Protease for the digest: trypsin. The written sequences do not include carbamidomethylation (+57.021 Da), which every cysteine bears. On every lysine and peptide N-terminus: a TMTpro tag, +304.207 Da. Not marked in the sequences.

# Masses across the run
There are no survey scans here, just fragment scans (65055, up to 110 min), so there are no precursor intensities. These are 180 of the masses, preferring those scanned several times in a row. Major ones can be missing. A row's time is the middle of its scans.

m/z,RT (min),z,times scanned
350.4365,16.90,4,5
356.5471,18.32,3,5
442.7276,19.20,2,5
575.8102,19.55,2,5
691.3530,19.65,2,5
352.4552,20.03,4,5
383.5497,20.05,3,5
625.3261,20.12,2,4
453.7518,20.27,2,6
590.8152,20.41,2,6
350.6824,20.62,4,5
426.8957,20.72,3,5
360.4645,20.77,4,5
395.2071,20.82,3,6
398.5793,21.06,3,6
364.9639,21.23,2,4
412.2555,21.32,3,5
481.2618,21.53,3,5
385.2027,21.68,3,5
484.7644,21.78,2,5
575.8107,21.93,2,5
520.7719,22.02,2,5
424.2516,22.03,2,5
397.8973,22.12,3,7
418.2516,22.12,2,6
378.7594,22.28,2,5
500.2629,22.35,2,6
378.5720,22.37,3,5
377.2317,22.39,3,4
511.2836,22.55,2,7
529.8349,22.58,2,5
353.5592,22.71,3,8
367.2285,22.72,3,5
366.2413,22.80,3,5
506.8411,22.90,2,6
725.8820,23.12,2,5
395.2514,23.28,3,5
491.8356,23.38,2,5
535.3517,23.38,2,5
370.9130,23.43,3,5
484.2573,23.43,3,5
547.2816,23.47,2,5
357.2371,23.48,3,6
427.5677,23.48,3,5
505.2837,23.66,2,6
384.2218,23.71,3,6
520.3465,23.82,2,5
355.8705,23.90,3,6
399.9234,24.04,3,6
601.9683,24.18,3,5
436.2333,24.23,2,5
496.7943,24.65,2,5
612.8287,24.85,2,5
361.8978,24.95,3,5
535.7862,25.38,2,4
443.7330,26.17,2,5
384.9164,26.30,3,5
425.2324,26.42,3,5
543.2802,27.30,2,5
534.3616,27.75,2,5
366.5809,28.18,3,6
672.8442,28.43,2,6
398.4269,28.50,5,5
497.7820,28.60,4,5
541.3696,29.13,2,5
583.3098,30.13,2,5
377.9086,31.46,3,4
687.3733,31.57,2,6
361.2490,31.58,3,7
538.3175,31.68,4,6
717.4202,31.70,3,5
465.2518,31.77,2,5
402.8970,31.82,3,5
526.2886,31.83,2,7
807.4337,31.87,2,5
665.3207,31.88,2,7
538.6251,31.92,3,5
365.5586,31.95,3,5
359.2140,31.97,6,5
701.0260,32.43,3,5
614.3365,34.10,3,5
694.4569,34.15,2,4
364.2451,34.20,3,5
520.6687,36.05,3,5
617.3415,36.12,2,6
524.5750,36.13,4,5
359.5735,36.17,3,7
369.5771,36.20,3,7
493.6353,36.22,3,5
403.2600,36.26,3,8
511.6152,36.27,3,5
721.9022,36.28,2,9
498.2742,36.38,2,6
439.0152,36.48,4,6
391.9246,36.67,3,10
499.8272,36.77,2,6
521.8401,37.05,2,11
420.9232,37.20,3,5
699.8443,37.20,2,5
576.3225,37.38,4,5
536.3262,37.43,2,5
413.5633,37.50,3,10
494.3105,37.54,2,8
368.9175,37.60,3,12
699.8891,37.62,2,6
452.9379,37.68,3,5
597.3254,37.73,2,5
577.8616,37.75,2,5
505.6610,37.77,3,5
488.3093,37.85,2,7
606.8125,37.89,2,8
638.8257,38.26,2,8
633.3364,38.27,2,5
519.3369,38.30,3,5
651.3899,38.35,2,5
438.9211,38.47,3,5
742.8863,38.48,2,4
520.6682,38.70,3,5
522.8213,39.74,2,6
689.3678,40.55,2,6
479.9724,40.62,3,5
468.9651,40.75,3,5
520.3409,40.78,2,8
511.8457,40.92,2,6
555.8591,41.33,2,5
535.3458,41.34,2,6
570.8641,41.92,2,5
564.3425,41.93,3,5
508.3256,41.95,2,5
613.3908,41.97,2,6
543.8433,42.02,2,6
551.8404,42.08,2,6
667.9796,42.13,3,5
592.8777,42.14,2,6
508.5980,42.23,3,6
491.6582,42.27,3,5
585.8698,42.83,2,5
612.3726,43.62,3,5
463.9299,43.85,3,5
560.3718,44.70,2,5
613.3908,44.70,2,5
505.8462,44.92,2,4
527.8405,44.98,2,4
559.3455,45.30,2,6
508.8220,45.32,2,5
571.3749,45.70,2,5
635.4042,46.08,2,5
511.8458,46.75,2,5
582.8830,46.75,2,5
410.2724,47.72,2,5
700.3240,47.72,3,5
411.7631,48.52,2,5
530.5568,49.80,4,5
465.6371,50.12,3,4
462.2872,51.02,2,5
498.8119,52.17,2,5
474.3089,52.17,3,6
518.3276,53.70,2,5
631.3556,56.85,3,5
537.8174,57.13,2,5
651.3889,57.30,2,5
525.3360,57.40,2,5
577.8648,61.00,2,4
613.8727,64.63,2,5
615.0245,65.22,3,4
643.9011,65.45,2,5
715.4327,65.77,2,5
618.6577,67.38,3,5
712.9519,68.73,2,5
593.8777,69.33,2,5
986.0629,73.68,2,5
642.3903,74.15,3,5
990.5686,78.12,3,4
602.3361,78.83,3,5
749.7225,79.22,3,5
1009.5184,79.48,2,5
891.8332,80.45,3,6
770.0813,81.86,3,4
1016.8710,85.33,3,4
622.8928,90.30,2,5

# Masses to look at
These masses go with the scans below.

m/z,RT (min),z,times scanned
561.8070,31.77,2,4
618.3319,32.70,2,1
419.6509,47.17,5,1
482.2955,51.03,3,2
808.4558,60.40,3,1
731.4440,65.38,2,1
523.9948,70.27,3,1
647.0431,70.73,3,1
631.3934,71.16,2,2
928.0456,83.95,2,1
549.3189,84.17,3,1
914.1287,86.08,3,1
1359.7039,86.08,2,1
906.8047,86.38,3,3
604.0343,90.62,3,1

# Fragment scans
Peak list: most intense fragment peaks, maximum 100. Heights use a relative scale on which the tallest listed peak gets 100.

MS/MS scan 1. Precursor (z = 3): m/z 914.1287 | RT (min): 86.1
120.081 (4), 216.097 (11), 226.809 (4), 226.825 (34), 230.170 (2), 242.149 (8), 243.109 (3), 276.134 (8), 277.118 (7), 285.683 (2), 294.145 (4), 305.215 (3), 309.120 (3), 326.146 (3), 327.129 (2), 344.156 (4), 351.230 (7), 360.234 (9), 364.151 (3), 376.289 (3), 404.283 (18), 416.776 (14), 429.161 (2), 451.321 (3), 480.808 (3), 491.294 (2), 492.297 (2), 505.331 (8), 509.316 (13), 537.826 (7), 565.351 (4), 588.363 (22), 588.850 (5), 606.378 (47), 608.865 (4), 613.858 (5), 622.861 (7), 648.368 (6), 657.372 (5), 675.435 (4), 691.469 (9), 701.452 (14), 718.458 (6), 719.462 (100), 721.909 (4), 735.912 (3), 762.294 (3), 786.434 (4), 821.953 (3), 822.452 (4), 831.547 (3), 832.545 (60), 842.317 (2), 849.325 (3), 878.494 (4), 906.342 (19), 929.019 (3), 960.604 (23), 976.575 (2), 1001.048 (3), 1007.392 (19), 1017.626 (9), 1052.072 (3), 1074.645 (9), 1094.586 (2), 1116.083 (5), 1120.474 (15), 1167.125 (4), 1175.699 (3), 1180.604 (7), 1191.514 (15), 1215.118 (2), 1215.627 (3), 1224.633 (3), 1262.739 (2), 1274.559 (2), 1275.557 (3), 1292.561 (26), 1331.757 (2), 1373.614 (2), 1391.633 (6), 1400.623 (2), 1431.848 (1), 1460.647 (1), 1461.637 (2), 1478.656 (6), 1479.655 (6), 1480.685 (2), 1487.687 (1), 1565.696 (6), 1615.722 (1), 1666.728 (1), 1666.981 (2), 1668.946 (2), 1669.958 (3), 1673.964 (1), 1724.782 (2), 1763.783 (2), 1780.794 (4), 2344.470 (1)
Hits:
- VTTIIQGGTSSVTALTGSTEESQF with a sodium ion in place of a proton (+21.982 Da) (unlocalised) | probable, 90%
Peaks accounted for: 120.081 is Imm-F, 216.097 is internal SQ, 242.149 is internal IQ, 243.109 is internal QGG, 276.134 is y2-H2O, 277.118 is y2-NH3, 294.145 is y2, 305.215 is cleaved tag, 344.156 is internal QGGT, 364.151 is y3-NH3, 376.289 is a1, 404.283 is b1, 505.331 is b2, 588.363 is b3-H2O, 606.378 is b3, 691.469 is a4, 701.452 is b4-H2O, 719.462 is b4, 762.294 is y6, 832.545 is b5, 849.325 is y7, 906.342 is y8, 960.604 is b6, 1007.392 is y9, 1017.626 is b7, 1074.645 is b8, 1120.474 is y10, 1175.699 is b9, 1191.514 is y11, 1262.739 is b10, 1274.559 is y12-H2O, 1275.557 is y12-H2O isotope, 1292.561 is y12, 1331.757 is b11-H2O, 1373.614 is y13-H2O, 1391.633 is y13, 1460.647 is y14-H2O, 1461.637 is y14-NH3, 1478.656 is y14, 1479.655 is y14 isotope, 1565.696 is y15, 1666.728 is y16, 1780.794 is y18

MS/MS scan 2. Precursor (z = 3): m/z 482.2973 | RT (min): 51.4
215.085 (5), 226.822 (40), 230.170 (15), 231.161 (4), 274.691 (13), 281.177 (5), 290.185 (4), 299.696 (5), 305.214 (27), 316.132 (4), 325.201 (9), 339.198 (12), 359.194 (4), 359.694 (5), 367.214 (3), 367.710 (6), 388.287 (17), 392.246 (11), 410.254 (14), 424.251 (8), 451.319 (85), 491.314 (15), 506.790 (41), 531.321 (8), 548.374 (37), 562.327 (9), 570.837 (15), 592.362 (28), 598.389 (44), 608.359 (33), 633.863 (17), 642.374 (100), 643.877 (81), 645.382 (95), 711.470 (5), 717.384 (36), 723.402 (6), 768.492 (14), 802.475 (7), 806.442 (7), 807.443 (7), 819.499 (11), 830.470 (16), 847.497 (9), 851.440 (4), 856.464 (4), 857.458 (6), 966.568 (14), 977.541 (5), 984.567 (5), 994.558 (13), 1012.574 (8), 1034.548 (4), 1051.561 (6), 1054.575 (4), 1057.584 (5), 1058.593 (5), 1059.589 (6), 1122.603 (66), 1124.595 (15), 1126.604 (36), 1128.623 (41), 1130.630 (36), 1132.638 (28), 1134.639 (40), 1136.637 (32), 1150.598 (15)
Hits:
- RSEGLFK | secure, 98%
Peaks accounted for: 231.161 is b1++, 299.696 is y2++, 305.214 is cleaved tag, 339.198 is b3++, 359.194 is b4-NH3++, 367.710 is b4++, 424.251 is b5++, 451.319 is y1, 531.321 is b2-NH3, 598.389 is y2, 711.470 is y3, 717.384 is b4-NH3, 768.492 is y4, 819.499 is a5, 830.470 is b5-NH3, 847.497 is b5, 966.568 is a6, 977.541 is b6-NH3, 984.567 is y6, 994.558 is b6

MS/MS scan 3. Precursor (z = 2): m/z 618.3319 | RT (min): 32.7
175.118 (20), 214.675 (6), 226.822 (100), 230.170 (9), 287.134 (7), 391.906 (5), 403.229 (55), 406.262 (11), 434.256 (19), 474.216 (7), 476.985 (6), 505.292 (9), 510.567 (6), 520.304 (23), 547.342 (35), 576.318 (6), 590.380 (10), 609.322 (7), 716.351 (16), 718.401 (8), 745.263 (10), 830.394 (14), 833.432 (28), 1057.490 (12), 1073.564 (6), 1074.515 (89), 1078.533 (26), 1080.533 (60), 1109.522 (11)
Hits: none found

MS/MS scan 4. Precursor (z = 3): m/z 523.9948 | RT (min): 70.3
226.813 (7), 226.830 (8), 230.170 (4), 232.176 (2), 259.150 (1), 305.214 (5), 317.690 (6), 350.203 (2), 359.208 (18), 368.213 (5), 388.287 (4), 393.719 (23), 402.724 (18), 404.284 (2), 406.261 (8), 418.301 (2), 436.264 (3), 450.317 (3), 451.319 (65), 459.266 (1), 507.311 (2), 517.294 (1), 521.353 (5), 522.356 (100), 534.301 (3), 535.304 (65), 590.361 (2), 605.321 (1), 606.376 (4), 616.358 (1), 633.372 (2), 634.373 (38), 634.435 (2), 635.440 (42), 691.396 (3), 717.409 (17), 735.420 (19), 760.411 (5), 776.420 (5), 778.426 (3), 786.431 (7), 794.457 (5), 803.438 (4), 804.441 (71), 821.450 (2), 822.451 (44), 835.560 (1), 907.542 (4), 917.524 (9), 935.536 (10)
Hits:
- TEVTSILAK | secure, 99%
Peaks accounted for: 305.214 is cleaved tag, 406.261 is b1, 451.319 is y1, 507.311 is a2, 517.294 is b2-H2O, 522.356 is y2, 535.304 is b2, 606.376 is a3, 616.358 is b3-H2O, 634.373 is b3, 635.440 is y3, 717.409 is b4-H2O, 735.420 is b4, 794.457 is a5, 804.441 is b5-H2O, 822.451 is b5, 835.560 is y5, 907.542 is a6, 917.524 is b6-H2O, 935.536 is b6

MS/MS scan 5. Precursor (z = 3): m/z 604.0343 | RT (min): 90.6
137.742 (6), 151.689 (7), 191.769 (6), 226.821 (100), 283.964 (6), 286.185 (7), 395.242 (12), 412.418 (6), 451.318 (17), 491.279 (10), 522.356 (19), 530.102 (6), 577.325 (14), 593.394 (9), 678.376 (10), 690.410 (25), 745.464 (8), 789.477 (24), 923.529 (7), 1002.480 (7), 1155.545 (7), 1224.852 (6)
Hits: no reliable match

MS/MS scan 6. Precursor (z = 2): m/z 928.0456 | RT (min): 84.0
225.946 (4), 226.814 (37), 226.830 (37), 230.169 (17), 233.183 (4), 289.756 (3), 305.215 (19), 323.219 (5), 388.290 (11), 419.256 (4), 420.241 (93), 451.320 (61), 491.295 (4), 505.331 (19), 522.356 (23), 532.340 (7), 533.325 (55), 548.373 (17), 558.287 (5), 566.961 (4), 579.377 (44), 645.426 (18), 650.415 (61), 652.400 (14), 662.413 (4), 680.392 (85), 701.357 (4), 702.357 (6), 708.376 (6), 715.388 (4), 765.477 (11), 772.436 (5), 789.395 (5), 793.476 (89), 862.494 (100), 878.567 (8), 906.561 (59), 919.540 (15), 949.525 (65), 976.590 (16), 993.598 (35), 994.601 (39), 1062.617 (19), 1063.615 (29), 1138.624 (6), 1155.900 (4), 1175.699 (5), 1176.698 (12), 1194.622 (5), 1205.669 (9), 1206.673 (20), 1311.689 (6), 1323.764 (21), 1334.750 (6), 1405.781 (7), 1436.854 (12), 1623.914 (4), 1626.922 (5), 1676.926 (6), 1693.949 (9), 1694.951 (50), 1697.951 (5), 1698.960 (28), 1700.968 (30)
Hits:
- DIFLLSPDAGAK | secure, 99%
Peaks accounted for: 305.215 is cleaved tag, 420.241 is b1, 451.320 is y1, 505.331 is a2, 522.356 is y2, 533.325 is b2, 579.377 is y3, 650.415 is y4, 652.400 is a3, 680.392 is b3, 765.477 is a4, 793.476 is b4, 862.494 is y6, 878.567 is a5, 906.561 is b5, 949.525 is y7, 993.598 is b6, 994.601 is b6 isotope, 1062.617 is y8, 1175.699 is y9, 1205.669 is b8

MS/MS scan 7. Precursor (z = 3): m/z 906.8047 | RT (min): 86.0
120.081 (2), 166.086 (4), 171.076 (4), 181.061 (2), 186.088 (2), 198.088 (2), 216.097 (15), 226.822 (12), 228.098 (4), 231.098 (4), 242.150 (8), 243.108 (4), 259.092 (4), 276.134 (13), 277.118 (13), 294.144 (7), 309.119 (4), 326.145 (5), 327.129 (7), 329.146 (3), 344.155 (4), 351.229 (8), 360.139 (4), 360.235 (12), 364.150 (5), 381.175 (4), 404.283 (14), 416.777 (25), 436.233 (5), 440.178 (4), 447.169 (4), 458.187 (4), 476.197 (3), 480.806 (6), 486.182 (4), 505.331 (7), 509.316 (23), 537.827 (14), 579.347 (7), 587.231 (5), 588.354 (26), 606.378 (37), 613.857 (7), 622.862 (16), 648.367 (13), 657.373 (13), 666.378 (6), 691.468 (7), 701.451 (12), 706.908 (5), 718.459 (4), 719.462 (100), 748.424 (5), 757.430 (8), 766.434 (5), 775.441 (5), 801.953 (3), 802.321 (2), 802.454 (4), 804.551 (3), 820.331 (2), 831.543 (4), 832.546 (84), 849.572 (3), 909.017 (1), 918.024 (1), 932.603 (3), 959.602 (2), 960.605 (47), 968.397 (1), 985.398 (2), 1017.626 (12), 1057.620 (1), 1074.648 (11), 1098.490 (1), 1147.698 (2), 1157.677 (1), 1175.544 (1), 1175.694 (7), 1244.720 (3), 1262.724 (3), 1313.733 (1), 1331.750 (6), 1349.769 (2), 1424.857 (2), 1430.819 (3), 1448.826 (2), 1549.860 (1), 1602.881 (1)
Compared with scan 1, this peptide measures about 21.97 Da lighter. Recurring here: scan 1's b4, b5, b6, b7, b8, b9, b10 and y2. Moved by the same mass: that scan's y10 to 1098.490.
Hits:
- VTTIIQGGTSSVTALTGSTEESQF | secure, 99%
Peaks accounted for: 120.081 is Imm-F, 166.086 is y1, 186.088 is internal QG, 198.088 is internal SQ-H2O, 216.097 is internal SQ, 231.098 is internal TE, 242.150 is internal IQ, 243.108 is internal QGG, 259.092 is internal EE, 276.134 is y2-H2O, 277.118 is y2-NH3, 294.144 is y2, 344.155 is internal QGGT, 360.139 is internal TEE, 364.150 is y3-NH3, 381.175 is y3, 404.283 is b1, 447.169 is internal STEE, 505.331 is b2, 606.378 is b3, 691.468 is a4, 701.451 is b4-H2O, 719.462 is b4, 804.551 is a5, 832.546 is b5, 932.603 is a6, 960.605 is b6, 1017.626 is b7, 1057.620 is b8-NH3, 1074.648 is b8, 1098.490 is y10, 1147.698 is a9, 1157.677 is b9-H2O, 1175.694 is b9, 1244.720 is b10-H2O, 1262.724 is b10, 1331.750 is b11-H2O, 1349.769 is b11, 1430.819 is b12-H2O, 1448.826 is b12, 1549.860 is b13

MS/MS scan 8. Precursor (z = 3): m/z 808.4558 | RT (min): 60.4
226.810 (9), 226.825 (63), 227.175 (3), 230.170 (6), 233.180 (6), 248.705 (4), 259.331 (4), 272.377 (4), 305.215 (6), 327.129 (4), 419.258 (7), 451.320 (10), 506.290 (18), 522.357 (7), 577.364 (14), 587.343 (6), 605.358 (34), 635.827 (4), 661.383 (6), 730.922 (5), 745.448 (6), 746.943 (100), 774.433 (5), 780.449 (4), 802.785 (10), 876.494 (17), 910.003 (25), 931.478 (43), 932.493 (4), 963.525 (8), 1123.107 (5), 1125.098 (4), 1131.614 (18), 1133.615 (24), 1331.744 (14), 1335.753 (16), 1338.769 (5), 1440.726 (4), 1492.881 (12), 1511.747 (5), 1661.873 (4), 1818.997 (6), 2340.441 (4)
Hits:
- NSVPNDPKSPFVTSGIR | probable, 90%
Peaks accounted for: 305.215 is cleaved tag, 327.129 is internal PND, 419.258 is b1, 506.290 is b2, 577.364 is a3, 587.343 is b3-H2O, 605.358 is b3, 730.922 is b8++, 746.943 is y11++, 774.433 is b9++, 802.785 is precursor-NH3+++, 876.494 is y8, 910.003 is y14++, 931.478 is b6, 963.525 is y9, 1492.881 is y11, 1818.997 is y14

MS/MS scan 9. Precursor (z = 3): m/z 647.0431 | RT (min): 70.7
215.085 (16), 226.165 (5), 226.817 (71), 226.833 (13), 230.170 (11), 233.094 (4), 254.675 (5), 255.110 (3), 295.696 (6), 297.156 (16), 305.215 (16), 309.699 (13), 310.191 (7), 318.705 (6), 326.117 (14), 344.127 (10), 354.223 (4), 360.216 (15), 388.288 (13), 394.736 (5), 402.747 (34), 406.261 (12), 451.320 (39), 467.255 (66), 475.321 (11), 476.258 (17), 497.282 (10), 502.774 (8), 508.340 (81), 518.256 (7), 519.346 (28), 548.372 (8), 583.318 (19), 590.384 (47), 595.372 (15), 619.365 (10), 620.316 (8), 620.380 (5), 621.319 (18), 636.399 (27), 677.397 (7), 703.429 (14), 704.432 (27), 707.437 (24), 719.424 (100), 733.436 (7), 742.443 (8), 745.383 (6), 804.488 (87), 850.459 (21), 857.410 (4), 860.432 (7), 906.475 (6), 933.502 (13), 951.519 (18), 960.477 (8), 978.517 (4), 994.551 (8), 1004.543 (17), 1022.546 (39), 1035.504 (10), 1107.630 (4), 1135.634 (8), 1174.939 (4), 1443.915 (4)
Hits:
- TLAEMTAIPAQGK | secure, 99%
Peaks accounted for: 215.085 is internal MT-H2O, 226.165 is y1++, 233.094 is internal MT, 254.675 is y2++, 297.156 is internal PAQ, 305.215 is cleaved tag, 310.191 is y3-NH3++, 318.705 is y3++, 354.223 is y4++, 402.747 is y5++, 406.261 is b1, 451.320 is y1, 508.340 is y2, 519.346 is b2, 590.384 is b3, 619.365 is y3-NH3, 636.399 is y3, 707.437 is y4, 719.424 is b4, 804.488 is y5, 850.459 is b5, 933.502 is b6-H2O, 951.519 is b6, 994.551 is a7, 1004.543 is b7-H2O, 1022.546 is b7, 1135.634 is b8

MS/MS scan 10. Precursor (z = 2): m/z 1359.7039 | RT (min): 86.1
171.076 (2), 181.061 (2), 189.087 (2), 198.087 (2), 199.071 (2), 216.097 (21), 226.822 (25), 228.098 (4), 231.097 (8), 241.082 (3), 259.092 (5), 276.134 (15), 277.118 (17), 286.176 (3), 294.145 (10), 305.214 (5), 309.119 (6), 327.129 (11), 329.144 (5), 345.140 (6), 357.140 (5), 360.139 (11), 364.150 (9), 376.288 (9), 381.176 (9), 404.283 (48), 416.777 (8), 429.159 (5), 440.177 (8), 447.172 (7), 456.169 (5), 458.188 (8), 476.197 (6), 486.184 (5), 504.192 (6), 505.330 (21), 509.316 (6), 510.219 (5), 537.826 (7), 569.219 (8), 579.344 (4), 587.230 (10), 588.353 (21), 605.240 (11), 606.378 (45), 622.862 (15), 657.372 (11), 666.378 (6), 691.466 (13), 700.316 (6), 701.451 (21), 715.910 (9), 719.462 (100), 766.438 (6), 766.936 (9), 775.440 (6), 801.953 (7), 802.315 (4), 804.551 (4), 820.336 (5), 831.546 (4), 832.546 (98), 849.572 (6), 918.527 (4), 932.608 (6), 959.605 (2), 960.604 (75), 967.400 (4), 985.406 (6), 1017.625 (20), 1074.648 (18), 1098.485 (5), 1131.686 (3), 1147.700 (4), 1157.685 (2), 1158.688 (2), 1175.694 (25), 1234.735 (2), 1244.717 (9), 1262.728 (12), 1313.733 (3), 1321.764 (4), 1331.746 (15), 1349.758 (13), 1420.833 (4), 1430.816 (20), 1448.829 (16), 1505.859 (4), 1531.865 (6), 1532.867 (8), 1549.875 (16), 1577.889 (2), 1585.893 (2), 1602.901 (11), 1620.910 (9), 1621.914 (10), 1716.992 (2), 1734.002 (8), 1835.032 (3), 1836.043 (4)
The same neutral mass as scan 7, in a different charge state and at about the same time. Shared peaks include scan 7's b9, b10, b11, b12, b13, y2, y3 and y10.
Hits:
- VTTIIQGGTSSVTALTGSTEESQF | secure, 99%
Peaks accounted for: 171.076 is internal TS-H2O, 189.087 is internal TS, 198.087 is internal SQ-H2O, 216.097 is internal SQ, 231.097 is internal TE, 241.082 is internal EE-H2O, 259.092 is internal EE, 276.134 is y2-H2O, 277.118 is y2-NH3, 286.176 is internal TAL, 294.145 is y2, 305.214 is cleaved tag, 327.129 is internal ESQ-H2O, 345.140 is internal ESQ, 360.139 is internal TEE, 364.150 is y3-NH3, 376.288 is a1, 381.176 is y3, 404.283 is b1, 447.172 is internal STEE, 505.330 is b2, 510.219 is y4, 606.378 is b3, 691.466 is a4, 701.451 is b4-H2O, 719.462 is b4, 804.551 is a5, 832.546 is b5, 932.608 is a6, 960.604 is b6, 967.400 is y9-H2O, 985.406 is y9, 1017.625 is b7, 1074.648 is b8, 1098.485 is y10, 1147.700 is a9, 1157.685 is b9-H2O, 1158.688 is b9-H2O isotope, 1175.694 is b9, 1234.735 is a10, 1244.717 is b10-H2O, 1262.728 is b10, 1321.764 is a11, 1331.746 is b11-H2O, 1349.758 is b11, 1420.833 is a12, 1430.816 is b12-H2O, 1448.829 is b12, 1531.865 is b13-H2O, 1532.867 is b13-H2O isotope, 1549.875 is b13, 1602.901 is b14-H2O, 1620.910 is b14, 1621.914 is b14 isotope, 1734.002 is b15, 1835.032 is b16, 1836.043 is b16 isotope

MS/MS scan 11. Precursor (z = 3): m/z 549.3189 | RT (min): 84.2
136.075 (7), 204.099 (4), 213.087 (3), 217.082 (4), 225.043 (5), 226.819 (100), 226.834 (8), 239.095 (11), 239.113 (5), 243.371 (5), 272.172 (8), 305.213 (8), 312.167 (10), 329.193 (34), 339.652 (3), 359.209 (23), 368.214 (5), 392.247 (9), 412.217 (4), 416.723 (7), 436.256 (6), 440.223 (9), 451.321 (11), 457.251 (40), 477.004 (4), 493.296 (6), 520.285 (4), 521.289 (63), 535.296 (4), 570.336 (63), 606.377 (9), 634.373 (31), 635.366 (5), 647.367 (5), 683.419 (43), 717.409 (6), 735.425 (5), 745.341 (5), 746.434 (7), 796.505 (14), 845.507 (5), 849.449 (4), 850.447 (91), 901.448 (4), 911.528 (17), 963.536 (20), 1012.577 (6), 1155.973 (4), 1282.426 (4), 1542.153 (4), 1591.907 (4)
Hits:
- SELTDLLLQGPR | secure, 99%
Peaks accounted for: 217.082 is internal TD, 272.172 is y2, 305.213 is cleaved tag, 312.167 is y3-NH3, 329.193 is y3, 392.247 is b1, 440.223 is y4-NH3, 457.251 is y4, 493.296 is a2, 521.289 is b2, 570.336 is y5, 606.377 is a3, 634.373 is b3, 683.419 is y6, 717.409 is b4-H2O, 735.425 is b4, 796.505 is y7, 850.447 is b5, 911.528 is y8, 963.536 is b6, 1012.577 is y9

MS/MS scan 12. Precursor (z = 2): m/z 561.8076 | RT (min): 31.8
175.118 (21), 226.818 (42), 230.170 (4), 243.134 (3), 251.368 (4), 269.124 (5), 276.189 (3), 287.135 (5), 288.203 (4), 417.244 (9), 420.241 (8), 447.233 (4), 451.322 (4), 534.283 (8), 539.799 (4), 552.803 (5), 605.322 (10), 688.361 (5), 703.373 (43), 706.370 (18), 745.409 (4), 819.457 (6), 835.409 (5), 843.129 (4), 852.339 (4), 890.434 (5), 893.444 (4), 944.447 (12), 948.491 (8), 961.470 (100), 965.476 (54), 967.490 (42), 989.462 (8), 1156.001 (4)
Hits:
- DNATLER | secure, 99%
Peaks accounted for: 175.118 is y1, 287.135 is y2-NH3, 417.244 is y3, 420.241 is b1, 534.283 is b2, 552.803 is precursor-H2O++, 605.322 is b3, 688.361 is b4-H2O, 703.373 is y6, 706.370 is b4, 819.457 is b5, 948.491 is b6

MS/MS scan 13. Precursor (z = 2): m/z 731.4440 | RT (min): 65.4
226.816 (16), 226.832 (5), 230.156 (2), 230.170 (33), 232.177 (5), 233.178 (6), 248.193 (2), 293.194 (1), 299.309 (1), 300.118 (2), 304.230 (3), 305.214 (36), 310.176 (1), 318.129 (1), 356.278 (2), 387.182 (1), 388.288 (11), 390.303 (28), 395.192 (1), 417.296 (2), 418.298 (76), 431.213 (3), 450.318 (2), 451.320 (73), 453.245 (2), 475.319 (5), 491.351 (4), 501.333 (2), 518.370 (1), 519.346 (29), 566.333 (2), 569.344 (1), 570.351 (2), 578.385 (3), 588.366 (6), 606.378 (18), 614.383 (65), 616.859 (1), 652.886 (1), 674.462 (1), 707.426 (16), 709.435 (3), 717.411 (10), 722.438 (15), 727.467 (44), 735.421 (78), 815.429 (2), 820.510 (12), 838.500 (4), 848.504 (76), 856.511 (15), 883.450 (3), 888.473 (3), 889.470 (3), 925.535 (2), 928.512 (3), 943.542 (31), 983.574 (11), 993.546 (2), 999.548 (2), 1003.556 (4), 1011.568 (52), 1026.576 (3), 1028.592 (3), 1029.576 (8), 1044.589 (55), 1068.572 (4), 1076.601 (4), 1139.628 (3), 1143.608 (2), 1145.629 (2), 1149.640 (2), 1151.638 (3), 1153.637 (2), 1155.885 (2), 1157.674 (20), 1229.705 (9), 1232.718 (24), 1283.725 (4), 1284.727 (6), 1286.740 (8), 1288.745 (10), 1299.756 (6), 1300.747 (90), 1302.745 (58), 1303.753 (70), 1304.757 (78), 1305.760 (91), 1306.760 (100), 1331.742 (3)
Hits:
- LTSELYK | secure, 99%
Peaks accounted for: 300.118 is internal TSE-H2O, 305.214 is cleaved tag, 318.129 is internal TSE, 390.303 is a1, 418.298 is b1, 431.213 is internal TSEL, 451.320 is y1, 491.351 is a2, 501.333 is b2-H2O, 519.346 is b2, 578.385 is a3, 588.366 is b3-H2O, 606.378 is b3, 614.383 is y2, 707.426 is a4, 717.411 is b4-H2O, 722.438 is precursor-H2O++, 727.467 is y3, 735.421 is b4, 820.510 is a5, 838.500 is y4-H2O, 848.504 is b5, 856.511 is y4, 925.535 is y5-H2O, 943.542 is y5, 983.574 is a6, 1011.568 is b6, 1026.576 is y6-H2O, 1044.589 is y6

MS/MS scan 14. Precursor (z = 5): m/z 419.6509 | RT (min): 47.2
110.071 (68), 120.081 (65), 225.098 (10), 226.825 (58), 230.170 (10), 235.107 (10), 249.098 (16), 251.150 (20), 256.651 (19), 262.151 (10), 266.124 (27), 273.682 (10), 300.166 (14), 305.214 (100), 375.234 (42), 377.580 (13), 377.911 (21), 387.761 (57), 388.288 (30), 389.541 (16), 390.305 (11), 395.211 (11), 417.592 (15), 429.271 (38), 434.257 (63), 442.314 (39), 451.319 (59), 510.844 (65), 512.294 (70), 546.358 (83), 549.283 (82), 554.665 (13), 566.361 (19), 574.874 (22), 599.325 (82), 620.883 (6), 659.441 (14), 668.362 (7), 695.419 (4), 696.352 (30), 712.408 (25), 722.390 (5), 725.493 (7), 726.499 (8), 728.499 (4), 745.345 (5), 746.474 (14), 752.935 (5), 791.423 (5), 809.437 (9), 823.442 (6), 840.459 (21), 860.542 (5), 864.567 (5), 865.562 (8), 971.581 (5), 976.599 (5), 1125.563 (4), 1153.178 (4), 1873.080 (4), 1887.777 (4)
Hits:
- EDFLHQHKK | secure, 99%
Peaks accounted for: 110.071 is Imm-H, 120.081 is Imm-F, 305.214 is cleaved tag, 429.271 is y5+++, 434.257 is b1, 442.314 is y2++, 451.319 is y1, 510.844 is y3++, 549.283 is b2, 566.361 is y4-NH3++, 574.874 is y4++, 668.362 is a3, 696.352 is b3, 791.423 is b4-H2O, 809.437 is b4
Probable second peptide in the scan: IQISHISR, 3+, precursor 419.93. Ions: 262.151 is y2, 375.234 is y3, 512.294 is y4, 546.358 is b2, 599.325 is y5, 659.441 is b3, 712.408 is y6, 746.474 is b4

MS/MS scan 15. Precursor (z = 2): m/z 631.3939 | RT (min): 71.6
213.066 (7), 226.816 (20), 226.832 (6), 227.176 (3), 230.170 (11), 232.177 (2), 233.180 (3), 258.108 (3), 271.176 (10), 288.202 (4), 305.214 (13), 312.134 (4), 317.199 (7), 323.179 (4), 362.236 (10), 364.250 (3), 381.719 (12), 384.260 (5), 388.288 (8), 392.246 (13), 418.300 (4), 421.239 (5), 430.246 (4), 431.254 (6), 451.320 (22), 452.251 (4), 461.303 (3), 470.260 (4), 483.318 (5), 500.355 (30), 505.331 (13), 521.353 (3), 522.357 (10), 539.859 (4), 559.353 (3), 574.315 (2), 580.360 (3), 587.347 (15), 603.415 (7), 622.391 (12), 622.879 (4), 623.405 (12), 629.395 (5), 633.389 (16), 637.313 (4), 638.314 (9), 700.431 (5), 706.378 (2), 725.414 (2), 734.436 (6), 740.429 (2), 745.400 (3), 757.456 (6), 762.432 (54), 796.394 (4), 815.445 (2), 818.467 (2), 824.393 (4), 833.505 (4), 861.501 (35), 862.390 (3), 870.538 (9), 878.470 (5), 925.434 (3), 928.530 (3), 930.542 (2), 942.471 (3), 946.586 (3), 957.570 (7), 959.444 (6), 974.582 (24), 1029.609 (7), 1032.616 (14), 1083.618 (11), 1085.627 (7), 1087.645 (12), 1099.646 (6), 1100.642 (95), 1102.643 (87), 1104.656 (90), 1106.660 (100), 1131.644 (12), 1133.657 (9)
Hits:
- SLQEVLLR | secure, 99%
Peaks accounted for: 271.176 is y2-NH3, 288.202 is y2, 305.214 is cleaved tag, 364.250 is a1, 384.260 is y3-NH3, 392.246 is b1, 470.260 is internal LQEV, 500.355 is y4, 505.331 is b2, 622.391 is precursor-H2O++, 622.879 is precursor-NH3++, 629.395 is y5, 633.389 is b3, 734.436 is a4, 740.429 is y6-NH3, 745.400 is b4-NH3, 757.456 is y6, 762.432 is b4, 833.505 is a5, 861.501 is b5, 870.538 is y7, 946.586 is a6, 974.582 is b6

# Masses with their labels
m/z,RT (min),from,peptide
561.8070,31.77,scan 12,DNATLER
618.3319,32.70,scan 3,unassigned
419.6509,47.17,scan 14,EDFLHQHKK
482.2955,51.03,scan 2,RSEGLFK
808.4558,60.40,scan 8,NSVPNDPKSPFVTSGIR
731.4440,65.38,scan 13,LTSELYK
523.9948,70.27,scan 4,TEVTSILAK
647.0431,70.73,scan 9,TLAEMTAIPAQGK
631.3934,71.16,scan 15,SLQEVLLR
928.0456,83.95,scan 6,DIFLLSPDAGAK
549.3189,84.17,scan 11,SELTDLLLQGPR
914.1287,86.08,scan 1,VTTIIQGGTSSVTALTGSTEESQF with a sodium ion in place of a proton (+21.982 Da) (unlocalised)
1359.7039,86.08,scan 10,VTTIIQGGTSSVTALTGSTEESQF
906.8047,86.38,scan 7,VTTIIQGGTSSVTALTGSTEESQF
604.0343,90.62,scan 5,unassigned